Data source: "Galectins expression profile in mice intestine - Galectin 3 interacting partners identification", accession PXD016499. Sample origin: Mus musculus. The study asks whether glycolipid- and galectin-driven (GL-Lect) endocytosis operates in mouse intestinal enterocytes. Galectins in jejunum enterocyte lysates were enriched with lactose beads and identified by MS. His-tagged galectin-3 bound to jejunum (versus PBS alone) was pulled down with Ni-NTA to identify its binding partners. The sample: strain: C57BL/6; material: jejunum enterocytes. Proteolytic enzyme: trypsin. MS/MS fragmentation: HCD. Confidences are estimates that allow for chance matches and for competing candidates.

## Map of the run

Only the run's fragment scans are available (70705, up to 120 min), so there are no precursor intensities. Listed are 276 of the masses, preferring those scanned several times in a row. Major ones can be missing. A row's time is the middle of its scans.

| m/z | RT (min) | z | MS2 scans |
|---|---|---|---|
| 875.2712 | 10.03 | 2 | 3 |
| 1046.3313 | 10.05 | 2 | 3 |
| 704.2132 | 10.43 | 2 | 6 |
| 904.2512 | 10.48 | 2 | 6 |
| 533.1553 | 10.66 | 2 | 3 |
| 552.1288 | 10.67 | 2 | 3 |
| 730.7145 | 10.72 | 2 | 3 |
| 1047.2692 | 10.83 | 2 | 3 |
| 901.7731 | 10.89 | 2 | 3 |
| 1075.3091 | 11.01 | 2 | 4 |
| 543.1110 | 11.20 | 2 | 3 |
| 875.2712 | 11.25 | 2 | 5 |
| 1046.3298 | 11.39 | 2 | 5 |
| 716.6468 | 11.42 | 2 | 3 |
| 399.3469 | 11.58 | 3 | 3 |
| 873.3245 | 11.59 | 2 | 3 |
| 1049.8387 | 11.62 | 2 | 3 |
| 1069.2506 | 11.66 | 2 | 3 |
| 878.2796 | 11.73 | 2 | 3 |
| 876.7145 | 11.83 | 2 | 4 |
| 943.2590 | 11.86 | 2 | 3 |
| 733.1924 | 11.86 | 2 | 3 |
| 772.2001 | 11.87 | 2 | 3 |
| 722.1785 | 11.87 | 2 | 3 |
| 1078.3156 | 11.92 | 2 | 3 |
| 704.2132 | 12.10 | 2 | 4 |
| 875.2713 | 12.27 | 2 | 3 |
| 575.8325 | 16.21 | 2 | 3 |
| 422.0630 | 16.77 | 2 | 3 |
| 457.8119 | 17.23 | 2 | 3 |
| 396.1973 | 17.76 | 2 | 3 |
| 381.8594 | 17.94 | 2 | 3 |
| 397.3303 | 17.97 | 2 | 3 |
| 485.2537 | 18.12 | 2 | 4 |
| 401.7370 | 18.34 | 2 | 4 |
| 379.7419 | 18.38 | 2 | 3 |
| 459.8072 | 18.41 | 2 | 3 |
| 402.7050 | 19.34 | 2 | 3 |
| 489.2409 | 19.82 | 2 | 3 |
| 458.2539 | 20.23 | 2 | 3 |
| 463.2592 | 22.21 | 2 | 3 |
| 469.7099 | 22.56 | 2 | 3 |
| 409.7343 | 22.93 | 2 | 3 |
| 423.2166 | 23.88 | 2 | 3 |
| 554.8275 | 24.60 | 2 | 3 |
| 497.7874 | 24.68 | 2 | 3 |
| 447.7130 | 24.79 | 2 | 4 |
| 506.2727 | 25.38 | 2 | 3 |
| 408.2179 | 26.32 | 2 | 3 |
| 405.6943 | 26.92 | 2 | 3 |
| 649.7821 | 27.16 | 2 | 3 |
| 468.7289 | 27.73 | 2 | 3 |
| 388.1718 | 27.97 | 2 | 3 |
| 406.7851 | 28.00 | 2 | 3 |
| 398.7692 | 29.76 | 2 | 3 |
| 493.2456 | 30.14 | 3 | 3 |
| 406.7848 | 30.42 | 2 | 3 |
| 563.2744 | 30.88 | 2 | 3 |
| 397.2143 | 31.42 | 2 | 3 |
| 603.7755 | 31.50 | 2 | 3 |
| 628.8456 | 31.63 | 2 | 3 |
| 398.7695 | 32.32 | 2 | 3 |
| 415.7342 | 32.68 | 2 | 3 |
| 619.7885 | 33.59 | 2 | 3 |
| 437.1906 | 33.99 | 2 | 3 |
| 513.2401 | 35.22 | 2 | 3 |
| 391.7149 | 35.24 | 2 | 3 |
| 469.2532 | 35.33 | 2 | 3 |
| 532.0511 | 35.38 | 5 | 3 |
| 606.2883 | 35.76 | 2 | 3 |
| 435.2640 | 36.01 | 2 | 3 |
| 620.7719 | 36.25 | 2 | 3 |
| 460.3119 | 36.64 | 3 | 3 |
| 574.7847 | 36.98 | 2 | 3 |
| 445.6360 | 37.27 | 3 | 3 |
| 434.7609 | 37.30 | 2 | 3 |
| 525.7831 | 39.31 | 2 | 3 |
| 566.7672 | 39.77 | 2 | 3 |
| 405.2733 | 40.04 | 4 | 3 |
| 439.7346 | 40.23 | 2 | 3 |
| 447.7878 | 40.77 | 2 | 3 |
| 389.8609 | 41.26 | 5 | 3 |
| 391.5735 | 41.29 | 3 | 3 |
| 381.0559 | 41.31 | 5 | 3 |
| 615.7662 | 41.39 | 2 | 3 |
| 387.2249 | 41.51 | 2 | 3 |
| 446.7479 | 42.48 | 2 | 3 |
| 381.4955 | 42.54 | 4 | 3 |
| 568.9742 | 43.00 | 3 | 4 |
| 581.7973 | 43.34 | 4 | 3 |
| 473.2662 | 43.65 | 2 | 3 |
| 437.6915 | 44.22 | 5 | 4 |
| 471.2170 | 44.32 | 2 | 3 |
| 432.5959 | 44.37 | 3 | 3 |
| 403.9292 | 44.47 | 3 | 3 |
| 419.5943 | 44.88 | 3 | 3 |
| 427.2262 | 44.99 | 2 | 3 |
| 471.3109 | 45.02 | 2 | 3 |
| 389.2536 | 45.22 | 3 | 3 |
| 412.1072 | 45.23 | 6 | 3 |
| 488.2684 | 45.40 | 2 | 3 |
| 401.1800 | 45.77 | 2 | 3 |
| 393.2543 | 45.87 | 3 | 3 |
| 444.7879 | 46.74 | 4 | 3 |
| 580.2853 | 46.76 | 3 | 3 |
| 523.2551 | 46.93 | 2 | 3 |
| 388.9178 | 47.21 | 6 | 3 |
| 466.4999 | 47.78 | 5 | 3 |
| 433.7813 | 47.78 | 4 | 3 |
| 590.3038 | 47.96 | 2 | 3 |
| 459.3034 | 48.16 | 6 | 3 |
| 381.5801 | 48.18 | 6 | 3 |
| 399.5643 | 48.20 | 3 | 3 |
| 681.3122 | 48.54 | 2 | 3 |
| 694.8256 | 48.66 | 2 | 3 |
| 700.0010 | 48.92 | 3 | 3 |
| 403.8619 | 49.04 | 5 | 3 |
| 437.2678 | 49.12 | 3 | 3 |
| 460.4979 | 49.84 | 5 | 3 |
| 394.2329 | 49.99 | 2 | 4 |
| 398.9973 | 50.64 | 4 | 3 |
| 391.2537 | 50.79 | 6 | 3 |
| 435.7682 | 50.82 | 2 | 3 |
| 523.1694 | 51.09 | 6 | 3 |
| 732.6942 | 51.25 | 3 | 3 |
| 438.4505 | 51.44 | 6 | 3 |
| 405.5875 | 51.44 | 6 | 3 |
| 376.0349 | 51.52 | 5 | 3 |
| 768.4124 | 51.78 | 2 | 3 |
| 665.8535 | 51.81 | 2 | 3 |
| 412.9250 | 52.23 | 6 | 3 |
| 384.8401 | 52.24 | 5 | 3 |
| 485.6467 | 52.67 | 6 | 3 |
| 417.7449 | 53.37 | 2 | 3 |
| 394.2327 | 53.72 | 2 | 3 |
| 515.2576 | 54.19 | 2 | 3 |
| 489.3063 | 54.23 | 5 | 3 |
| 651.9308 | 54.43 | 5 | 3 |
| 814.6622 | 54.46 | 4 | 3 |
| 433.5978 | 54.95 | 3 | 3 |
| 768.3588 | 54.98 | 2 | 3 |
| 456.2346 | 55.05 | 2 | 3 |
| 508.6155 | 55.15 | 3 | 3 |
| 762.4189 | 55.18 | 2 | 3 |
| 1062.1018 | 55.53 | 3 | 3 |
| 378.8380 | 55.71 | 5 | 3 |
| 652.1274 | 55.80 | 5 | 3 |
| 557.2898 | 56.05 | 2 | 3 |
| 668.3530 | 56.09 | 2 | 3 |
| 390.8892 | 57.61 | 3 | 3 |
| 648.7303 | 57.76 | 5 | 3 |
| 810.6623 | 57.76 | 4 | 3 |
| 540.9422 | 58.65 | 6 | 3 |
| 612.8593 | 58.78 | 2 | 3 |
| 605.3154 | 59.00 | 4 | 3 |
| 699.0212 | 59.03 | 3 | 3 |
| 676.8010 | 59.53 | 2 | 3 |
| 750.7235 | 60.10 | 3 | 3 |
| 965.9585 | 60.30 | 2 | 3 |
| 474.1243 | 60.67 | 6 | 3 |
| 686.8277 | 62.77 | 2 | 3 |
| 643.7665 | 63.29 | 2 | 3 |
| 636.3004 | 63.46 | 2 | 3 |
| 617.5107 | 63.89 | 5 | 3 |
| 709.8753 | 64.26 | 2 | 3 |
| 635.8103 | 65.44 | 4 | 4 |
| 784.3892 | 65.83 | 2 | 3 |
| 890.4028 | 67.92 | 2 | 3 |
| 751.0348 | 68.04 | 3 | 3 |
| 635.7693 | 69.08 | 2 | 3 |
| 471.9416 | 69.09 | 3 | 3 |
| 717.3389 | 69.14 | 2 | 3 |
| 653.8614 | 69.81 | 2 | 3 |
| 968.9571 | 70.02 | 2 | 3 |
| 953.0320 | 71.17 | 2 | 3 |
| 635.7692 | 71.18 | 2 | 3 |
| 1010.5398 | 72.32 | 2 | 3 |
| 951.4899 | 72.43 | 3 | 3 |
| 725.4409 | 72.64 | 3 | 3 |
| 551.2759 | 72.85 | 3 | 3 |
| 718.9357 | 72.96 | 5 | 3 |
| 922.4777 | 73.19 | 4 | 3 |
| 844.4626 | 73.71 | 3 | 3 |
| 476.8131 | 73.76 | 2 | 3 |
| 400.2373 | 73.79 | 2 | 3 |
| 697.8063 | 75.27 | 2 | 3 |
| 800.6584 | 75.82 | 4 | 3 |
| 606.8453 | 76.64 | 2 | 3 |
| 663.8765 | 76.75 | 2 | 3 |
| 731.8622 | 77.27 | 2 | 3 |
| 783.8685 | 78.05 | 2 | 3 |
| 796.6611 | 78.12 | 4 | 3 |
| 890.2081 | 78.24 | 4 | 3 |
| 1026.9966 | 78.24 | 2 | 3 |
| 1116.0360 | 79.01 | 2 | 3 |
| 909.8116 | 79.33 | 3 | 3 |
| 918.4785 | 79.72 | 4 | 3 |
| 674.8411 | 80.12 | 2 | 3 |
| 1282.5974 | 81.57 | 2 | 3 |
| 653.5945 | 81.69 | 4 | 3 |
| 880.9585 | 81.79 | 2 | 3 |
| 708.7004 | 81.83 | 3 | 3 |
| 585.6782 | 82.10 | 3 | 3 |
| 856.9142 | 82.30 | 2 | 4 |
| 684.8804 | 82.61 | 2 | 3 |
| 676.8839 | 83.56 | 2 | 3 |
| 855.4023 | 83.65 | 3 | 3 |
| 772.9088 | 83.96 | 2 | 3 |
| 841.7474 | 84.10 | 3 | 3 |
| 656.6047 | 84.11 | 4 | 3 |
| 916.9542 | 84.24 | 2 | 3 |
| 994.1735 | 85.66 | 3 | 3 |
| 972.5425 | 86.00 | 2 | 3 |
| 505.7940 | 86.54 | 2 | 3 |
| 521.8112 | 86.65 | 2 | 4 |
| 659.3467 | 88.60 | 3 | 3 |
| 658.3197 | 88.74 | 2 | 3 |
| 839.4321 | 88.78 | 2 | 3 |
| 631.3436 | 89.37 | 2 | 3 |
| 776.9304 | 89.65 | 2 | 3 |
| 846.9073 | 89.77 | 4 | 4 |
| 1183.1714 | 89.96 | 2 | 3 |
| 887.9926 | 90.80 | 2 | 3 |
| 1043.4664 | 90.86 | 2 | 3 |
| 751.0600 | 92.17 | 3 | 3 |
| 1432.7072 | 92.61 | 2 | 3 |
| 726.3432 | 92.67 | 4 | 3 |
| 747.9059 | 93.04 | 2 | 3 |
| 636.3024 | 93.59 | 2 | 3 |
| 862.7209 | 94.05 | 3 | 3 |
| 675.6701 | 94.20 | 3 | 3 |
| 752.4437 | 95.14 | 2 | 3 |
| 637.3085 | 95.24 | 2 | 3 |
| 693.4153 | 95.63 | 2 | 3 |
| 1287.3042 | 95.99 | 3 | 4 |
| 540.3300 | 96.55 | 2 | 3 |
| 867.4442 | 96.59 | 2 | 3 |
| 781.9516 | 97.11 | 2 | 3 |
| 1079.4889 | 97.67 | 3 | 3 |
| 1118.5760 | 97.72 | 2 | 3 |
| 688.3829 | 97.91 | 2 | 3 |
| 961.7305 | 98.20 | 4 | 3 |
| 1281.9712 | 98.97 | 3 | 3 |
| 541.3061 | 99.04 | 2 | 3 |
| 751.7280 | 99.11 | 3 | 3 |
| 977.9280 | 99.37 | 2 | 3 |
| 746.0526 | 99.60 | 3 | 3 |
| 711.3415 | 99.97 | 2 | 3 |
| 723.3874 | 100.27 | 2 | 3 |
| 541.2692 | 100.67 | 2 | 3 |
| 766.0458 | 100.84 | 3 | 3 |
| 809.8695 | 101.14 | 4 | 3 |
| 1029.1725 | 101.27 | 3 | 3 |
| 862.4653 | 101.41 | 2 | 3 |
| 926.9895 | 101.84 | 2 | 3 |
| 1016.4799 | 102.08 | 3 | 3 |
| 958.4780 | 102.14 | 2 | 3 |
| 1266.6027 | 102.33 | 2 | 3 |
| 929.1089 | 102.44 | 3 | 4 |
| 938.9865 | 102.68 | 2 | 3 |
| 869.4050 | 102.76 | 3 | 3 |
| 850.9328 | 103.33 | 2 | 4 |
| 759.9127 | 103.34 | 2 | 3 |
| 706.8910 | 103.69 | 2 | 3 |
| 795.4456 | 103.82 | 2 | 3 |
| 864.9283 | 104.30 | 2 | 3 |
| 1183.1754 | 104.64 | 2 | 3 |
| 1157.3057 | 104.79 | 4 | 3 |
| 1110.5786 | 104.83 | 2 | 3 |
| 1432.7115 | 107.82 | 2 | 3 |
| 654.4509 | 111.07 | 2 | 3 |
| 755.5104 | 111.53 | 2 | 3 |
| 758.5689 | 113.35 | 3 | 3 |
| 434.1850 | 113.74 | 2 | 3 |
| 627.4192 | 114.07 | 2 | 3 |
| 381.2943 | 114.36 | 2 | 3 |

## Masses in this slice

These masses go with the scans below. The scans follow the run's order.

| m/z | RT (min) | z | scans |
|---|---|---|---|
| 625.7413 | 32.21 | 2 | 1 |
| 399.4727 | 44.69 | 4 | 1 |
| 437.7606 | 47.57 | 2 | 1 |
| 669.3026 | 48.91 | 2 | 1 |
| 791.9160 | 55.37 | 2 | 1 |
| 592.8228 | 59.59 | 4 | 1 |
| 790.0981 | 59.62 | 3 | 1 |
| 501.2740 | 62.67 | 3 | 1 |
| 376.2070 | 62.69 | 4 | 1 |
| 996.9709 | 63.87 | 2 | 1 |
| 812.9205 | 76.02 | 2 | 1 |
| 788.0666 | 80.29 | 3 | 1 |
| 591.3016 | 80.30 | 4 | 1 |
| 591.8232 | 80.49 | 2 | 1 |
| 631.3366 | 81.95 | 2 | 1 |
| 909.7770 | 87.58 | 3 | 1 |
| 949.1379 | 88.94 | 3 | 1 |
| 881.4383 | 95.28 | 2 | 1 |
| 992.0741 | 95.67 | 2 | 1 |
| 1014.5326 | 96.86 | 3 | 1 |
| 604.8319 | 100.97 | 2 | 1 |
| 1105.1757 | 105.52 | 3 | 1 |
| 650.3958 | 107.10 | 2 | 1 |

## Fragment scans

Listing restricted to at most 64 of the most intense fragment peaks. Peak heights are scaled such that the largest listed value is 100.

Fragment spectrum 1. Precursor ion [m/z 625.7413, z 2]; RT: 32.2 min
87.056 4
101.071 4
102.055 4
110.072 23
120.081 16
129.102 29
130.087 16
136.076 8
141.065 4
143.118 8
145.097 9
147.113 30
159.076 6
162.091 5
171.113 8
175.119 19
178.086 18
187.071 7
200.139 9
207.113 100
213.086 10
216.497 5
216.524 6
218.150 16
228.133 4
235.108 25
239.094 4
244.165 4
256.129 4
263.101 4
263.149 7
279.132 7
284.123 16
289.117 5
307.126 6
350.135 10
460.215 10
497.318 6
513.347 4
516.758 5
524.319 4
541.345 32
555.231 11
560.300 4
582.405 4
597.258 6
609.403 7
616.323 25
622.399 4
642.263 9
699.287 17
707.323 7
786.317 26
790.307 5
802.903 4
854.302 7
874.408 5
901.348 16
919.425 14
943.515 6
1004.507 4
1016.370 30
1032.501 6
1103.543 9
Annotation: y1 at 175.119; y4 at 555.231; y5 at 642.263; y6 at 699.287; y7 at 786.317; y8 at 901.348; y9 at 1016.370; b2 at 235.108; b3 at 350.135; a2 at 207.113; Imm-F at 120.081; Imm-Y at 136.076
Candidate: SFDDSGSGYC[Carbamidomethyl]R, probability 0.99

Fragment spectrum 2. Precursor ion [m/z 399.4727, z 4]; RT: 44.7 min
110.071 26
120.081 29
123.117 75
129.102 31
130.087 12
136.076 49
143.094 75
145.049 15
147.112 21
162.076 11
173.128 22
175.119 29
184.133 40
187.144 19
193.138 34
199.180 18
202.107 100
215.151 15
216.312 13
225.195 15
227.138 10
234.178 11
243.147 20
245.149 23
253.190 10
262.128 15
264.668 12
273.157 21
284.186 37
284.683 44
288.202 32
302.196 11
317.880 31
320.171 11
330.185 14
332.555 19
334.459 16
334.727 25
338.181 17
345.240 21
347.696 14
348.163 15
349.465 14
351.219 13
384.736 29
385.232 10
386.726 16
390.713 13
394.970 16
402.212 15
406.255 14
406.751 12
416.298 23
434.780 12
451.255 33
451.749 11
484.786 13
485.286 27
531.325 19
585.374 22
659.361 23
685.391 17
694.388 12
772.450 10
Annotation: y1 at 175.119; y2 at 288.202; y3 at 416.298; y4 at 531.325; y5 at 694.388; y5++ at 347.696; b5 at 659.361; b5++ at 330.185; b6 at 772.450; b6++ at 386.726; precursor-H2O++++ at 394.970; Imm-H at 110.071; Imm-Y at 136.076
Candidate: [Delta:H(2)C(2)]-HRPELIEYDKLR, probability 0.55; other, probability 0.45

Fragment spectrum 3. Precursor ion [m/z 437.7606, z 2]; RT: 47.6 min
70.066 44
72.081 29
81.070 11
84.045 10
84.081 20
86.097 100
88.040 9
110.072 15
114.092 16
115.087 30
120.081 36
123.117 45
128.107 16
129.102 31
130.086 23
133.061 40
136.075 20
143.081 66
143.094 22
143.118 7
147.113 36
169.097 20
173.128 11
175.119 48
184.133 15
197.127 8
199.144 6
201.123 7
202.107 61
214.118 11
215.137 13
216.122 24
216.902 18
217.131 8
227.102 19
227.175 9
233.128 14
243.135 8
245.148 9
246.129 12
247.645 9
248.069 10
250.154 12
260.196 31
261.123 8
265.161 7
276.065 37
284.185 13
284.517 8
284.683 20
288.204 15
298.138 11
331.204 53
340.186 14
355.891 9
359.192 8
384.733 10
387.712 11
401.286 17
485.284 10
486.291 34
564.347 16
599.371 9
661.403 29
Annotation: y1 at 175.119; y2 at 288.204; y3 at 401.286; y4 at 564.347; y5 at 661.403; y5++ at 331.204; b2 at 143.081; b3 at 214.118; a2 at 115.087; Imm-P at 70.066; Imm-L/I at 86.097; Imm-Y at 136.075
Candidate: AAAPYLLR, probability 0.99

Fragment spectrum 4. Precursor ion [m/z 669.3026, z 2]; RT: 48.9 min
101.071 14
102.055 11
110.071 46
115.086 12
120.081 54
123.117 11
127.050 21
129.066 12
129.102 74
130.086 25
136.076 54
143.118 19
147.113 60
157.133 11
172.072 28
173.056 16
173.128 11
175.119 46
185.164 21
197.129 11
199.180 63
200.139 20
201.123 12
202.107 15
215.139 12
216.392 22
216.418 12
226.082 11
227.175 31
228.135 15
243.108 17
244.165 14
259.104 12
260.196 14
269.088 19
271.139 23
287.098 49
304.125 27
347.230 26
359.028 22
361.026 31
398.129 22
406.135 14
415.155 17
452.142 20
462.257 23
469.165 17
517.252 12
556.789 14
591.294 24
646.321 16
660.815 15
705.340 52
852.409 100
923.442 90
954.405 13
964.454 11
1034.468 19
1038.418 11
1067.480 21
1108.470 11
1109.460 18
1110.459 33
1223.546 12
Annotation: y1 at 147.113; y2 at 260.196; y3 at 347.230; y4 at 462.257; y5 at 591.294; y6 at 705.340; y7 at 852.409; y8 at 923.442; b2 at 173.056; b3 at 287.098; b4 at 415.155; y1-H2O at 129.102; y1-NH3 at 130.086; y9-NH3 at 1034.468; y9-H2O++ at 517.252; b3-H2O at 269.088; b4-NH3 at 398.129; b5-NH3 at 469.165; a3 at 259.104; internal GN at 172.072; internal SL-CO at 173.128; internal SL at 201.123; internal NQ at 243.108; Imm-Q at 101.071; Imm-E at 102.055; Imm-F at 120.081
Candidate: N[Deamidated]GNQAFNEDSLK, probability 0.50; NGN[Deamidated]QAFNEDSLK, probability 0.45

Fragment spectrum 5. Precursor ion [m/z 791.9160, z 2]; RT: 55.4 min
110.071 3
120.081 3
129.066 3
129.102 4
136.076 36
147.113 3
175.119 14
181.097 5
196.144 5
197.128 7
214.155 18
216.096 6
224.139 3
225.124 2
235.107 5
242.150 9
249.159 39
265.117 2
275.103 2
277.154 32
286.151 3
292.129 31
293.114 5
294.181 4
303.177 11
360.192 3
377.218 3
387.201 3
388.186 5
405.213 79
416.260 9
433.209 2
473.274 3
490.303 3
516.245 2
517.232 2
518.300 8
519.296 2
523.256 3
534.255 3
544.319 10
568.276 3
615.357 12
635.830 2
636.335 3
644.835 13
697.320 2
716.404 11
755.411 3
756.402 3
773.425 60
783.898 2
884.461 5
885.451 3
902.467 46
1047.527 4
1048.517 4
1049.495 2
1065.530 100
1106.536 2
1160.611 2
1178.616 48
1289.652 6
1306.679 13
Annotation: y1 at 175.119; y2 at 303.177; y3 at 416.260; y4 at 544.319; y5 at 615.357; y6 at 716.404; y7 at 773.425; y8 at 902.467; y9 at 1065.530; y10 at 1178.616; y11 at 1306.679; b2 at 277.154; b3 at 405.213; b4 at 518.300; y2-NH3 at 286.151; y7-H2O at 755.411; y7-NH3 at 756.402; y8-H2O at 884.461; y9-H2O at 1047.527; y10-H2O at 1160.611; y11-NH3 at 1289.652; y11-H2O++ at 644.835; b3-H2O at 387.201; b3-NH3 at 388.186; a2 at 249.159; a3 at 377.218; a4 at 490.303; internal QI-CO at 214.155; internal QI at 242.150; internal YE-CO at 265.117; internal YE-H2O at 275.103; internal YQ at 292.129; internal YE at 293.114; internal QIYE at 534.255; internal YQIY at 568.276; Imm-Y at 136.076
Candidate: IYQIYEGTAQIQR, probability 0.99

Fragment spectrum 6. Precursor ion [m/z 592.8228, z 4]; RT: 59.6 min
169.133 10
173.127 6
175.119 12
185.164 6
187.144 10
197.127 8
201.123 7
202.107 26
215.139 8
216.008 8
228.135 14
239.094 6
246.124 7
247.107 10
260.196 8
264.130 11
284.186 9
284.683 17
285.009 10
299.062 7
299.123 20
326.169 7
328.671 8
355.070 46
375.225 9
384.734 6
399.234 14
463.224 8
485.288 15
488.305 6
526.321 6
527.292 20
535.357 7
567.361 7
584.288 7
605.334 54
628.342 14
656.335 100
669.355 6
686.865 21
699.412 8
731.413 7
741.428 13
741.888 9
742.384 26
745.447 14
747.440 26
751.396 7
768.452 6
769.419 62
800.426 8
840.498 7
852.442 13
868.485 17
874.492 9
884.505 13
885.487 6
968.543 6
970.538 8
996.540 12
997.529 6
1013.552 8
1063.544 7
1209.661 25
Annotation: y2 at 260.196; y4 at 535.357; y6 at 747.440; y7 at 884.505; y10 at 1209.661; y10++ at 605.334; y11++ at 686.865; y13++ at 800.426; b3 at 399.234; b4 at 527.292; b5 at 656.335; b5++ at 328.671; b6 at 769.419; b7 at 868.485; b8 at 996.540; y12-H2O++ at 741.888; y12-NH3++ at 742.384; a5 at 628.342; a6 at 741.428; internal PV-CO at 169.133; internal PV at 197.127; internal VQ at 228.135; internal PVE at 326.169
Candidate: RELQELVQYPVEHPDKFLK, probability 0.99

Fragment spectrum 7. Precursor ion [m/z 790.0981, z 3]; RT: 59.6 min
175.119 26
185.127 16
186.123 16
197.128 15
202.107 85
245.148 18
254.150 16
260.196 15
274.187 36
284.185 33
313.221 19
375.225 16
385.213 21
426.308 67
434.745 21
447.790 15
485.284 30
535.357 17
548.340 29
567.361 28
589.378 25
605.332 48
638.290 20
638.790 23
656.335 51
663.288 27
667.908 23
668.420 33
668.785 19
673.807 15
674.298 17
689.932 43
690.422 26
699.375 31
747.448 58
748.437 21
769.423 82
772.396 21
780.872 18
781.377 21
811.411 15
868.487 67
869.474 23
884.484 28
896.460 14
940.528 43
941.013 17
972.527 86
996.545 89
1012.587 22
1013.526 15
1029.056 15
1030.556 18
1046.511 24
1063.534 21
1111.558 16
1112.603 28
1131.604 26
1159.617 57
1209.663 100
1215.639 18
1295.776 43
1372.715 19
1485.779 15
The same neutral mass as scan 6, in a different charge state and at about the same time. Shared peaks include that scan's b6, b7, b8, y2, y4, y6, y10 and y10++.
Annotation: y2 at 260.196; y4 at 535.357; y6 at 747.448; y7 at 884.484; y8 at 1013.526; y9 at 1112.603; y10 at 1209.663; y10++ at 605.332; y11 at 1372.715; b5 at 656.335; b6 at 769.423; b6++ at 385.213; b7 at 868.487; b7++ at 434.745; b8 at 996.545; b9 at 1159.617; b13++ at 811.411; b17-NH3++ at 1046.511
Candidate: RELQELVQYPVEHPDKFLK, probability 0.90

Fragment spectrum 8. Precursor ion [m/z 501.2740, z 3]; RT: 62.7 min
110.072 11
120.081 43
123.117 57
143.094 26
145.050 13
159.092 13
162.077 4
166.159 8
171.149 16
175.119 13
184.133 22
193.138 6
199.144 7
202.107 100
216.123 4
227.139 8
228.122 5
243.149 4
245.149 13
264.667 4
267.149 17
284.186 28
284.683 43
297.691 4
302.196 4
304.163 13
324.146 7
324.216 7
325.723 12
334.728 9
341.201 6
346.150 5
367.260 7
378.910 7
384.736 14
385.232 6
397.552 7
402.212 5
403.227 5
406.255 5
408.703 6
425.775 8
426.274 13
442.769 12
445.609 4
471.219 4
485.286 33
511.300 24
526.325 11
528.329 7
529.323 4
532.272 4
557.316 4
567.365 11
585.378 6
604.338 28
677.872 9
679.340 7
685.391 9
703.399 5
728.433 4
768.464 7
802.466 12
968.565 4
Annotation: y1 at 175.119; y4 at 557.316; y7++ at 442.769; y8++ at 511.300; y8+++ at 341.201; y9++ at 604.338; y9+++ at 403.227; y10++ at 677.872; a2 at 267.149; Imm-H at 110.072; Imm-F at 120.081; Imm-W at 159.092
Candidate: FFWHLTLPERR, probability 0.99

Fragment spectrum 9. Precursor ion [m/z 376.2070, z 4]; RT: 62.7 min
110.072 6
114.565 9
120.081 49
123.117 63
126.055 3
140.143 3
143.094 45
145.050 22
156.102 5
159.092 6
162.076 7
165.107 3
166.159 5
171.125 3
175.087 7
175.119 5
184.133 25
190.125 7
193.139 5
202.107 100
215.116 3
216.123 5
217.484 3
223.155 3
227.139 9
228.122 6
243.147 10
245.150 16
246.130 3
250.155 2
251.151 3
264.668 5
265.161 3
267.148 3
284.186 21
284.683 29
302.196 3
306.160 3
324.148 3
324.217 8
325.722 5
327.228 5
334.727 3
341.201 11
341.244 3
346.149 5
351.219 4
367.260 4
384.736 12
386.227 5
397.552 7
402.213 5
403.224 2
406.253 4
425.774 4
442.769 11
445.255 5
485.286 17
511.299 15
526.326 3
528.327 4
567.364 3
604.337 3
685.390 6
Same neutral mass as scan 8, in a different charge state and at about the same time. Recurring here: scan 8's y1, y7++, y8++, y8+++, y9++ and y9+++.
Annotation: y1 at 175.119; y6++ at 386.227; y7++ at 442.769; y8++ at 511.299; y8+++ at 341.201; y9++ at 604.337; y9+++ at 403.224; a2 at 267.148; Imm-H at 110.072; Imm-F at 120.081; Imm-W at 159.092
Candidate: FFWHLTLPERR, probability 0.99

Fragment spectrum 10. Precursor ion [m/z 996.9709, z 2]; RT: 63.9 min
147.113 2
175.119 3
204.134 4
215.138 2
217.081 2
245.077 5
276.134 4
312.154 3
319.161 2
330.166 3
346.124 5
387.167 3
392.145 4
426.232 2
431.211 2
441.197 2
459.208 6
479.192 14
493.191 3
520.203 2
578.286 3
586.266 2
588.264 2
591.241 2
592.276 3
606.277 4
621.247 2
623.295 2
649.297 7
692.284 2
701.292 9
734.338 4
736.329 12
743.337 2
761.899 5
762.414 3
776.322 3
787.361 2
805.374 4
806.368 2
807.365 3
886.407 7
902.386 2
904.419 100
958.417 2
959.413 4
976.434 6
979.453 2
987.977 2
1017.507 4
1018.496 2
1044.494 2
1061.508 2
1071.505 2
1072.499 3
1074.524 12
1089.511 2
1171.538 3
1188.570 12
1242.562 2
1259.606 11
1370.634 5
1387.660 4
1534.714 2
Annotation: y1 at 147.113; y2 at 204.134; y3 at 319.161; y4 at 479.192; y5 at 592.276; y6 at 649.297; y7 at 736.329; y8 at 807.365; y9 at 904.419; y10 at 1017.507; y11 at 1074.524; y12 at 1188.570; y13 at 1259.606; y14 at 1387.660; b2 at 215.138; b3 at 330.166; b4 at 459.208; b5 at 606.277; b6 at 734.338; b7 at 805.374; b9 at 976.434; b10 at 1089.511; y9-H2O at 886.407; y12-NH3 at 1171.538; y14-NH3 at 1370.634; b3-H2O at 312.154; b4-H2O at 441.197; b5-H2O at 588.264; b7-H2O at 787.361; b8-NH3 at 902.386; b9-H2O at 958.417; b9-NH3 at 959.413; b10-H2O at 1071.505; b10-NH3 at 1072.499; a4 at 431.211; a5 at 578.286; internal TD at 217.081; internal DE at 245.077; internal FQ at 276.134; internal TDE at 346.124; internal DEF at 392.145; internal PASGI at 426.232; internal TDEF at 493.191; internal DEFQ at 520.203; internal PASGIC[Carbamidomethyl] at 586.266
Candidate: LTDEFQANGIPASGIC[Carbamidomethyl]DGK, probability 0.99

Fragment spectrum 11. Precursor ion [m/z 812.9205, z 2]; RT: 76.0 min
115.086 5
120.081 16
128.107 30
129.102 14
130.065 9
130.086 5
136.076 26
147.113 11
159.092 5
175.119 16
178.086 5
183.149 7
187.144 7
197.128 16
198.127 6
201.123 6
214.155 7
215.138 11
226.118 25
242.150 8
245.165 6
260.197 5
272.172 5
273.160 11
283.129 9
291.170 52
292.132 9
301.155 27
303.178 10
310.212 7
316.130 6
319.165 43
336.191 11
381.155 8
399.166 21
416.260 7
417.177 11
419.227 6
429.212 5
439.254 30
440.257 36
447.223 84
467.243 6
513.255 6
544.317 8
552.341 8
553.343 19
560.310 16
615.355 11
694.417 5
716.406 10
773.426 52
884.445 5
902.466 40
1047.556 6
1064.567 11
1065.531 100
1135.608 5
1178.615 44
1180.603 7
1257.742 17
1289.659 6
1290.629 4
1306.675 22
Against scan 5, this peptide measures about 42.01 Da heavier. The peaks in common include that scan's y4, y5, y6, y7, y8, y9, y10 and y11. Shifted by that mass: scan 5's b2 to 319.165, b3 to 447.223, b4 to 560.310.
Annotation: y1 at 175.119; y2 at 303.178; y3 at 416.260; y4 at 544.317; y5 at 615.355; y6 at 716.406; y7 at 773.426; y8 at 902.466; y9 at 1065.531; y10 at 1178.615; y11 at 1306.675; b2 at 319.165; b3 at 447.223; b4 at 560.310; y11-NH3 at 1289.659; b2-H2O at 301.155; b3-H2O at 429.212; a1 at 128.107; a2 at 291.170; a3 at 419.227; internal QI-CO at 214.155; internal QI at 242.150; Imm-Y at 136.076
Candidate: [Acetyl]-IYQIYEGTAQIQR, probability 0.80; other, probability 0.20

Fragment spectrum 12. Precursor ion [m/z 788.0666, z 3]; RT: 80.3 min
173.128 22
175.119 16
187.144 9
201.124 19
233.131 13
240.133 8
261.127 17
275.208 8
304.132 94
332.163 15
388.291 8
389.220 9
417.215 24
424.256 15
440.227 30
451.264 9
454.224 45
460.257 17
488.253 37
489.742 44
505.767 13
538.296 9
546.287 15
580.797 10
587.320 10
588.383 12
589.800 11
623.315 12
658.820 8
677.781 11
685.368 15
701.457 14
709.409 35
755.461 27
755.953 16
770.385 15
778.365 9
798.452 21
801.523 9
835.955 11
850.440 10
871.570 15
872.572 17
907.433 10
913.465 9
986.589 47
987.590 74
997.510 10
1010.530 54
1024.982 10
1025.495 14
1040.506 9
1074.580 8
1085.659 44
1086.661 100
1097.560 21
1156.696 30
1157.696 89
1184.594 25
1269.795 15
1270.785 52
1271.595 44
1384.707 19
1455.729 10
Annotation: y1 at 175.119; y4 at 538.296; y5 at 685.368; y6 at 798.452; y7 at 913.465; y8 at 1010.530; y8++ at 505.767; y9 at 1097.560; y10 at 1184.594; y12 at 1384.707; y13 at 1455.729; y18++ at 1024.982; b2 at 201.124; b4 at 451.264; b6 at 623.315; b7 at 770.385; b8 at 907.433; b8++ at 454.224; b9++ at 489.742; b10++ at 546.287; b11++ at 589.800; b11-H2O++ at 580.797; a2 at 173.128
Candidate: SLLHGDFHALSSSPDLFSYIR, probability 0.99

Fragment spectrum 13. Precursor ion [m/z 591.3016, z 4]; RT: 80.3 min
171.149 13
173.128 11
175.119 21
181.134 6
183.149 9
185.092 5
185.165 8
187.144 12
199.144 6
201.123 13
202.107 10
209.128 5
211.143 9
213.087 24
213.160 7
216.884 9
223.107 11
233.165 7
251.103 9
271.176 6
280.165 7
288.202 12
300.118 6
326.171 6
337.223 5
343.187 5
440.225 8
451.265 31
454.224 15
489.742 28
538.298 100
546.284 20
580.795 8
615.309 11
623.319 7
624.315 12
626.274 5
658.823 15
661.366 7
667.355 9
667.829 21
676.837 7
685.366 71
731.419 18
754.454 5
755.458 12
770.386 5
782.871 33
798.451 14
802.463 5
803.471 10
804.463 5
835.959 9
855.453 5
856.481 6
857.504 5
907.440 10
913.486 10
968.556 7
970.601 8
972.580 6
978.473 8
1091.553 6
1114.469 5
The same neutral mass as scan 12, in a different charge state and at about the same time. The peaks in common include scan 12's b8, b8++, b9++, b10++, y1, y4, y5 and y6.
Annotation: y1 at 175.119; y2 at 288.202; y4 at 538.298; y5 at 685.366; y5++ at 343.187; y6 at 798.451; b2 at 201.123; b4 at 451.265; b6 at 623.319; b7 at 770.386; b8 at 907.440; b8++ at 454.224; b9 at 978.473; b9++ at 489.742; b10 at 1091.553; b10++ at 546.284; b13++ at 676.837; b15++ at 782.871; y2-NH3 at 271.176; y5-H2O at 667.355; b11-H2O++ at 580.795; b12-H2O++ at 624.315; b13-H2O++ at 667.829; a2 at 173.128; internal SP at 185.092; internal PD at 213.087; internal SY-CO at 223.107; internal SY at 251.103; internal SPD at 300.118; internal PDL at 326.171
Candidate: SLLHGDFHALSSSPDLFSYIR, probability 0.99

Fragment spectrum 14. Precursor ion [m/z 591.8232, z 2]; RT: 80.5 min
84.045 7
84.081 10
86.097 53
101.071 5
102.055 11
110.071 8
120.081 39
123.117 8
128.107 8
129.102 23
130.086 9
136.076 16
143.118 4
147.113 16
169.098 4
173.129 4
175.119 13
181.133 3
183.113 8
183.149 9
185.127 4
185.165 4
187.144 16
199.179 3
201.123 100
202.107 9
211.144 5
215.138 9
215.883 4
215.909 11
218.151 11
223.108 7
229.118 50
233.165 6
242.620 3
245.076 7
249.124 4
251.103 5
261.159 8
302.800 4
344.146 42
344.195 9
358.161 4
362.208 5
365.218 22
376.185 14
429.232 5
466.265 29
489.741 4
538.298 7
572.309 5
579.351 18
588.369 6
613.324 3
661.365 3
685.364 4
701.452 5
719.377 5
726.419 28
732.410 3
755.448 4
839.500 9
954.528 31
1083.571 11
Annotation: y1 at 147.113; y2 at 218.151; y3 at 365.218; y4 at 466.265; y5 at 579.351; y6 at 726.419; y7 at 839.500; y8 at 954.528; y9 at 1083.571; b2 at 229.118; b3 at 344.146; y1-H2O at 129.102; y1-NH3 at 130.086; a2 at 201.123; internal LT-CO at 187.144; internal LT at 215.138; internal LF-CO at 233.165; internal ED at 245.076; internal TF at 249.124; internal LF at 261.159; internal FLT-H2O at 344.195; internal EDL at 358.161; internal FLT at 362.208; internal DLF at 376.185; Imm-E-H2O at 84.045; Imm-K-NH3 at 84.081; Imm-L/I at 86.097; Imm-E at 102.055; Imm-F at 120.081
Candidate: VEDLFLTFAK, probability 0.99

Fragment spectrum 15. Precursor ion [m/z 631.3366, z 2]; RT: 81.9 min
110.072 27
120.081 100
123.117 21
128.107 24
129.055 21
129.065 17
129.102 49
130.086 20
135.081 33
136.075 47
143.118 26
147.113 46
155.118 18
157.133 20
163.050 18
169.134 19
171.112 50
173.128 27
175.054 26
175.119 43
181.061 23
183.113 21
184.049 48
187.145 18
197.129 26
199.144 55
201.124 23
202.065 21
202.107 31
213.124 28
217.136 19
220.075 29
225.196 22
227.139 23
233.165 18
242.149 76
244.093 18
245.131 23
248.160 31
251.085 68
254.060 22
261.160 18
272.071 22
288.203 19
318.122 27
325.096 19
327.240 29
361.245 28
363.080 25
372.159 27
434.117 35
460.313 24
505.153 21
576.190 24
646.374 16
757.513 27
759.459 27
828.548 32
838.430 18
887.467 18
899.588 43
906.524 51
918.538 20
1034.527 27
Annotation: y1 at 147.113; y2 at 248.160; y3 at 361.245; y4 at 460.313; y7 at 757.513; y8 at 828.548; y9 at 899.588; b2 at 363.080; b3 at 434.117; b4 at 505.153; b5 at 576.190; y1-H2O at 129.102; y1-NH3 at 130.086; a1 at 175.054
Candidate: [Acetyl]-C[Carbamidomethyl]C[Carbamidomethyl]AAAIIVLTK, probability 0.90

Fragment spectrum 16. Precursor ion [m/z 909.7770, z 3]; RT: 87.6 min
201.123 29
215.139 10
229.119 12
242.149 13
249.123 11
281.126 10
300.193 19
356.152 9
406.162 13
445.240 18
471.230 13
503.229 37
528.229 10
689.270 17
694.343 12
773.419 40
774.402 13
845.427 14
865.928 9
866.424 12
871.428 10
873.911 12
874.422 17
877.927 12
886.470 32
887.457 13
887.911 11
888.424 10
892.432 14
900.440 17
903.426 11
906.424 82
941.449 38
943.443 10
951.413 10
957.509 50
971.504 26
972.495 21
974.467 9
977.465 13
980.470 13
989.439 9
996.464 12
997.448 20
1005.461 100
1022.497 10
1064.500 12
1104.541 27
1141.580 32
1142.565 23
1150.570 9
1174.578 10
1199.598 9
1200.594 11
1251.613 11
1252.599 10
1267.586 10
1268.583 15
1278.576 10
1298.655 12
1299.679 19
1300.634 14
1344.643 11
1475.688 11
Annotation: y6 at 694.343; y8 at 906.424; y10 at 1104.541; y11 at 1251.613; y16++ at 873.911; b2 at 229.119; b8 at 980.470; b10 at 1174.578; b12 at 1344.643; b13 at 1475.688; y8-H2O at 888.424; a2 at 201.123; precursor-H2O+++ at 903.426; internal PDTVD at 528.229
Candidate: DIMSIYKEPPP[Oxidation]GMFVVPDTVDMTK picked at isotope +1, probability 0.40; DIM[Oxidation]SIYKEPPPGMFVVPDTVDMTK picked at isotope +1, probability 0.40; DIMSIYKEPPPGM[Oxidation]FVVPDTVDMTK picked at isotope +1, probability 0.10

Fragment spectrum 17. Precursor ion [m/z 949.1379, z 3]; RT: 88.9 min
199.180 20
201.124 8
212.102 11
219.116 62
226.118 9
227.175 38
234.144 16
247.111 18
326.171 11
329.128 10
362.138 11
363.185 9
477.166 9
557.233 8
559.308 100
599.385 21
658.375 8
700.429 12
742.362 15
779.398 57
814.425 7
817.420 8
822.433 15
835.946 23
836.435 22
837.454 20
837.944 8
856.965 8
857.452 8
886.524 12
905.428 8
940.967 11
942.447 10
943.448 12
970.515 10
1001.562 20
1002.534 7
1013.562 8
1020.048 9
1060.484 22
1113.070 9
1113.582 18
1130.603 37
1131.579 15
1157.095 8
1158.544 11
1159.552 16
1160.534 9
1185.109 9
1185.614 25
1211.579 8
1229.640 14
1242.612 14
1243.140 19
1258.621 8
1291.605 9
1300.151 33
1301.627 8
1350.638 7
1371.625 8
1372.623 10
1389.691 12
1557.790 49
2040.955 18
Annotation: y2 at 234.144; y3 at 363.185; y5 at 559.308; y6 at 658.375; y14++ at 856.965; y16++ at 970.515; y17++ at 1020.048; y21++ at 1185.109; y22++ at 1242.612; y23++ at 1300.151; b2 at 247.111; b3 at 362.138; b4 at 477.166; a2 at 219.116; precursor-NH3+++ at 943.448; internal PVE at 326.171; y21++ M+1 at 1185.614
Candidate: M[Oxidation]VDDGSGEVQVWRIEDLELVPVESK, probability 0.90

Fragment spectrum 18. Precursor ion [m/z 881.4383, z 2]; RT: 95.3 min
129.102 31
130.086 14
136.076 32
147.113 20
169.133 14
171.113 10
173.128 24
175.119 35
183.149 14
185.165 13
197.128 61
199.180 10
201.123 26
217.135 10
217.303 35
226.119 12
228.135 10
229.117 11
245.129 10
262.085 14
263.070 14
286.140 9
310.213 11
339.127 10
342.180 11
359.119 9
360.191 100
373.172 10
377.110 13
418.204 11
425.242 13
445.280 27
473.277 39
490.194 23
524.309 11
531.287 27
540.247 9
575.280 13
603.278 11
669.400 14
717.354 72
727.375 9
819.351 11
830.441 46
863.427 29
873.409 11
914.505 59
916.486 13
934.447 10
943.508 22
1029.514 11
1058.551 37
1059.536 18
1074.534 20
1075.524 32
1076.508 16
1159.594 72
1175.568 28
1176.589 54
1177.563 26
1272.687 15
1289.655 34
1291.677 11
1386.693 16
Annotation: y3 at 418.204; y4 at 531.287; y6 at 717.354; y7 at 830.441; y8 at 943.508; y9 at 1058.551; y10 at 1159.594; y11 at 1272.687; b2 at 229.117; b4 at 490.194; b5 at 603.278; b7 at 819.351; a2 at 201.123; internal DM[Oxidation]N at 377.110
Candidate: IDM[Oxidation]NLTDLLGELQRD, probability 0.99

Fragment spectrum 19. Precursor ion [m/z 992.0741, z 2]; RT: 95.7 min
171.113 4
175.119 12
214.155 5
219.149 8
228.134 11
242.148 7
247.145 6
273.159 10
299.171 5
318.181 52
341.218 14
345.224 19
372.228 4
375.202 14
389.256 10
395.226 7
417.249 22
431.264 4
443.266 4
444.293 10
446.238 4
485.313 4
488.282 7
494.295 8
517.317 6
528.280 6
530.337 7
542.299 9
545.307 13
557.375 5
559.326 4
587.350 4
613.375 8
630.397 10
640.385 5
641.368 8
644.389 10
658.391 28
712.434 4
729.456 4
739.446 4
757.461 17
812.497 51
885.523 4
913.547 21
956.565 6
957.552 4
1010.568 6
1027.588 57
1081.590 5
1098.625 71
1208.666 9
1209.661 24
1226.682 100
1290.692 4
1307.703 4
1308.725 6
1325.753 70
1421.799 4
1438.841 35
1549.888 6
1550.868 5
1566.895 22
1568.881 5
Annotation: y1 at 175.119; y3 at 345.224; y4 at 444.293; y5 at 557.375; y8 at 812.497; y9 at 913.547; y10 at 1027.588; y11 at 1098.625; y12 at 1226.682; y13 at 1325.753; y14 at 1438.841; y15 at 1566.895; b2 at 171.113; b3 at 318.181; b4 at 417.249; b5 at 545.307; b6 at 658.391; b7 at 757.461; b8 at 885.523; b9 at 956.565; y10-NH3 at 1010.568; y11-NH3 at 1081.590; y12-H2O at 1208.666; y12-NH3 at 1209.661; y13-NH3 at 1308.725; y14-NH3 at 1421.799; b5-NH3 at 528.280; b6-H2O at 640.385; b6-NH3 at 641.368; b7-H2O at 739.446; a4 at 389.256; a5 at 517.317; a6 at 630.397; internal QL-CO at 214.155; internal FV-CO at 219.149; internal VQ at 228.134; internal QL at 242.148; internal FV at 247.145; internal VQA at 299.171; internal VQL at 341.218; internal FVQ at 375.202
Candidate: GLFVQLVQANTPASLVGLR, probability 0.99

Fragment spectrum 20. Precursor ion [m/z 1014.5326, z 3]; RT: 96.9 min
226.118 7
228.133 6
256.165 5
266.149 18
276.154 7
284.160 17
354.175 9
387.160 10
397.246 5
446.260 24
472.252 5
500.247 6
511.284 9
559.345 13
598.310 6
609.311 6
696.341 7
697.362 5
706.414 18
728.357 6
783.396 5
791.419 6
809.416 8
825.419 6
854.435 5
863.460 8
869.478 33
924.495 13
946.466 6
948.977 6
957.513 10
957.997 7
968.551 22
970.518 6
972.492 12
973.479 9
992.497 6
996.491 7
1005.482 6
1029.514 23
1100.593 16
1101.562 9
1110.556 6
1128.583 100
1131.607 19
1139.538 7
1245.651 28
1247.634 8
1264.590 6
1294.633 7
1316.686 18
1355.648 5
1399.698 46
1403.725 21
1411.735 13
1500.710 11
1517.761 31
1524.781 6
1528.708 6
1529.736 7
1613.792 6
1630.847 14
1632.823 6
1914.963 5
Annotation: y2 at 276.154; y4 at 446.260; y5 at 559.345; y6 at 706.414; y7 at 869.478; y8 at 968.551; y9 at 1131.607; y10 at 1245.651; y11 at 1316.686; y12 at 1403.725; y13 at 1517.761; y14 at 1630.847; y17++ at 957.513; b5 at 472.252; b6 at 609.311; b7 at 696.341; b9 at 972.492; b10 at 1029.514; b11 at 1128.583; b14 at 1411.735; b17++ at 863.460; y17-NH3++ at 948.977; b8-H2O at 791.419; b14-H2O++ at 697.362; b17-H2O++ at 854.435; a11 at 1100.593; internal IN at 228.133; internal VPS-H2O at 266.149; internal VPS at 284.160; internal NSAN at 387.160; internal PSVI at 397.246; internal PSVIN at 511.284
Candidate: GFPVAHSIYGVPSVINSANYVYFLGLEK, probability 0.99

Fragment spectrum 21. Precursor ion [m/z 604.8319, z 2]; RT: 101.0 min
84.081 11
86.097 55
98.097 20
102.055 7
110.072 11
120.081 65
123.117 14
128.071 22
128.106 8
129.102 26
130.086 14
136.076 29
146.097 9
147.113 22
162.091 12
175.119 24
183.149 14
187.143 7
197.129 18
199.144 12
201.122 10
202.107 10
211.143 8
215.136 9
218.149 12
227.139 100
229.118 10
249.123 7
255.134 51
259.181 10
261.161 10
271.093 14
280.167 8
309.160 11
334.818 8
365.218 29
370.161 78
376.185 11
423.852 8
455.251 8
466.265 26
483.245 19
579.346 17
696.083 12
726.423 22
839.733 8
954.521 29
Compared with scan 14, this peptide measures about 26.02 Da heavier. Recurring here: that scan's y1, y2, y3, y4, y5, y6 and y8. Moved by the same mass: scan 14's b2 to 255.134, b3 to 370.161.
Annotation: y1 at 147.113; y2 at 218.149; y3 at 365.218; y4 at 466.265; y5 at 579.346; y6 at 726.423; y8 at 954.521; b2 at 255.134; b3 at 370.161; b4 at 483.245; y1-H2O at 129.102; y1-NH3 at 130.086; y2-NH3 at 201.122; a1 at 98.097; a2 at 227.139; a4 at 455.251; internal DL at 229.118; internal TF at 249.123; internal LF at 261.161; internal DLF at 376.185; Imm-K-NH3 at 84.081; Imm-L/I at 86.097; Imm-E at 102.055; Imm-F at 120.081
Candidate: [Delta:H(2)C(2)]-VEDLFLTFAK, probability 0.90

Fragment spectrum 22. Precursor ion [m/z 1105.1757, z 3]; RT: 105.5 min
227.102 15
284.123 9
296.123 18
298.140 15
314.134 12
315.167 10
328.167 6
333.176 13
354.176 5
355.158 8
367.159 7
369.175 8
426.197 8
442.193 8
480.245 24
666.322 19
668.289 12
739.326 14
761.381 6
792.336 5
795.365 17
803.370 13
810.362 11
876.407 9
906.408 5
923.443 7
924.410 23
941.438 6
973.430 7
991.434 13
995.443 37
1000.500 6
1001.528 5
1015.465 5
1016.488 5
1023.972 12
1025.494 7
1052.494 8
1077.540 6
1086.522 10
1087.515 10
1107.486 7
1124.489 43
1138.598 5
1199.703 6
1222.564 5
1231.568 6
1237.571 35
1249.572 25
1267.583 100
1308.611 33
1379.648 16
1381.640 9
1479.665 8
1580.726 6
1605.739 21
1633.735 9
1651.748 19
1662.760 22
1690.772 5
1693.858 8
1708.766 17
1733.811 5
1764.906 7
Annotation: y3 at 333.176; y4 at 480.245; y5 at 666.322; y6 at 795.365; y7 at 924.410; y8 at 995.443; y9 at 1124.489; y10 at 1237.571; y11 at 1308.611; y12 at 1379.648; y14 at 1605.739; y14++ at 803.370; y15 at 1662.760; y16 at 1733.811; y19++ at 1023.972; b6 at 761.381; b7 at 876.407; b8 at 991.434; b10 at 1267.583; b12 at 1479.665; b14 at 1651.748; b15 at 1708.766; y3-H2O at 315.167; b3-H2O at 355.158; b8-H2O at 973.430; b10-H2O at 1249.572; b14-H2O at 1633.735; b15-H2O at 1690.772; internal PE at 227.102; internal GPE at 284.123; internal PDT-H2O at 296.123; internal PEA at 298.140; internal PDT at 314.134; internal PEAA at 369.175; internal PDTAG at 442.193
Candidate: [Acetyl]-KSDLFQDDLYPDTAGPEAALEAEEWFEGK, probability 0.70; other, probability 0.30

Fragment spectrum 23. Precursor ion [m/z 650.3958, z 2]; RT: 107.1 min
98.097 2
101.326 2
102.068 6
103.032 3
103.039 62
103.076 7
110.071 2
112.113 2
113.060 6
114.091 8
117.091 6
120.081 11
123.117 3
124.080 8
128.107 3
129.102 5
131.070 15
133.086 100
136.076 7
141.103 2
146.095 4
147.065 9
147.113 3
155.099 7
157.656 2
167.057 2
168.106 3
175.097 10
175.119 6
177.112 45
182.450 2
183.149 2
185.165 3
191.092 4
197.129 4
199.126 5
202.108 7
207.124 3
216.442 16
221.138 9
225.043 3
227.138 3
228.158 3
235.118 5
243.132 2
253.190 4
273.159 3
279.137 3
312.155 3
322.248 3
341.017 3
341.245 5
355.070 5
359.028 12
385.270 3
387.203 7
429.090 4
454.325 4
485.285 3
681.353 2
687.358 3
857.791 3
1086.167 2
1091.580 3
Annotation: -
Candidate: unidentified

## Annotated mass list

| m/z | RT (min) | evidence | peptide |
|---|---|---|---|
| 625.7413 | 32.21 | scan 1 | SFDDSGSGYC[Carbamidomethyl]R |
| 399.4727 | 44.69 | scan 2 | [Delta:H(2)C(2)]-HRPELIEYDKLR (uncertain) |
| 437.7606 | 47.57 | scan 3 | AAAPYLLR |
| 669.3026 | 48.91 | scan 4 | N[Deamidated]GNQAFNEDSLK (site uncertain) |
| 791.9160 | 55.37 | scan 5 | IYQIYEGTAQIQR |
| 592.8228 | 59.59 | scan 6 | RELQELVQYPVEHPDKFLK |
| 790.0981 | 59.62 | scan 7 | RELQELVQYPVEHPDKFLK |
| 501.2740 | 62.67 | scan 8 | FFWHLTLPERR |
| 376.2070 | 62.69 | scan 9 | FFWHLTLPERR |
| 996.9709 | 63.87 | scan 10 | LTDEFQANGIPASGIC[Carbamidomethyl]DGK |
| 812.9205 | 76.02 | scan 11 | [Acetyl]-IYQIYEGTAQIQR (uncertain) |
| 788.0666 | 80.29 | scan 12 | SLLHGDFHALSSSPDLFSYIR |
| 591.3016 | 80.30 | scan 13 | SLLHGDFHALSSSPDLFSYIR |
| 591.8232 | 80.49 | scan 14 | VEDLFLTFAK |
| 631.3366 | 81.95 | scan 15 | [Acetyl]-C[Carbamidomethyl]C[Carbamidomethyl]AAAIIVLTK |
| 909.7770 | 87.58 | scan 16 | DIMSIYKEPPP[Oxidation]GMFVVPDTVDMTK picked at isotope +1 (site uncertain) |
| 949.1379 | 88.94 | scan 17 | M[Oxidation]VDDGSGEVQVWRIEDLELVPVESK |
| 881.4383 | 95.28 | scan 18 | IDM[Oxidation]NLTDLLGELQRD |
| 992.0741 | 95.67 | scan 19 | GLFVQLVQANTPASLVGLR |
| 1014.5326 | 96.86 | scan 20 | GFPVAHSIYGVPSVINSANYVYFLGLEK |
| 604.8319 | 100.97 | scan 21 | [Delta:H(2)C(2)]-VEDLFLTFAK |
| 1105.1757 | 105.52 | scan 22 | [Acetyl]-KSDLFQDDLYPDTAGPEAALEAEEWFEGK (uncertain) |
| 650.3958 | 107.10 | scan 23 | unknown |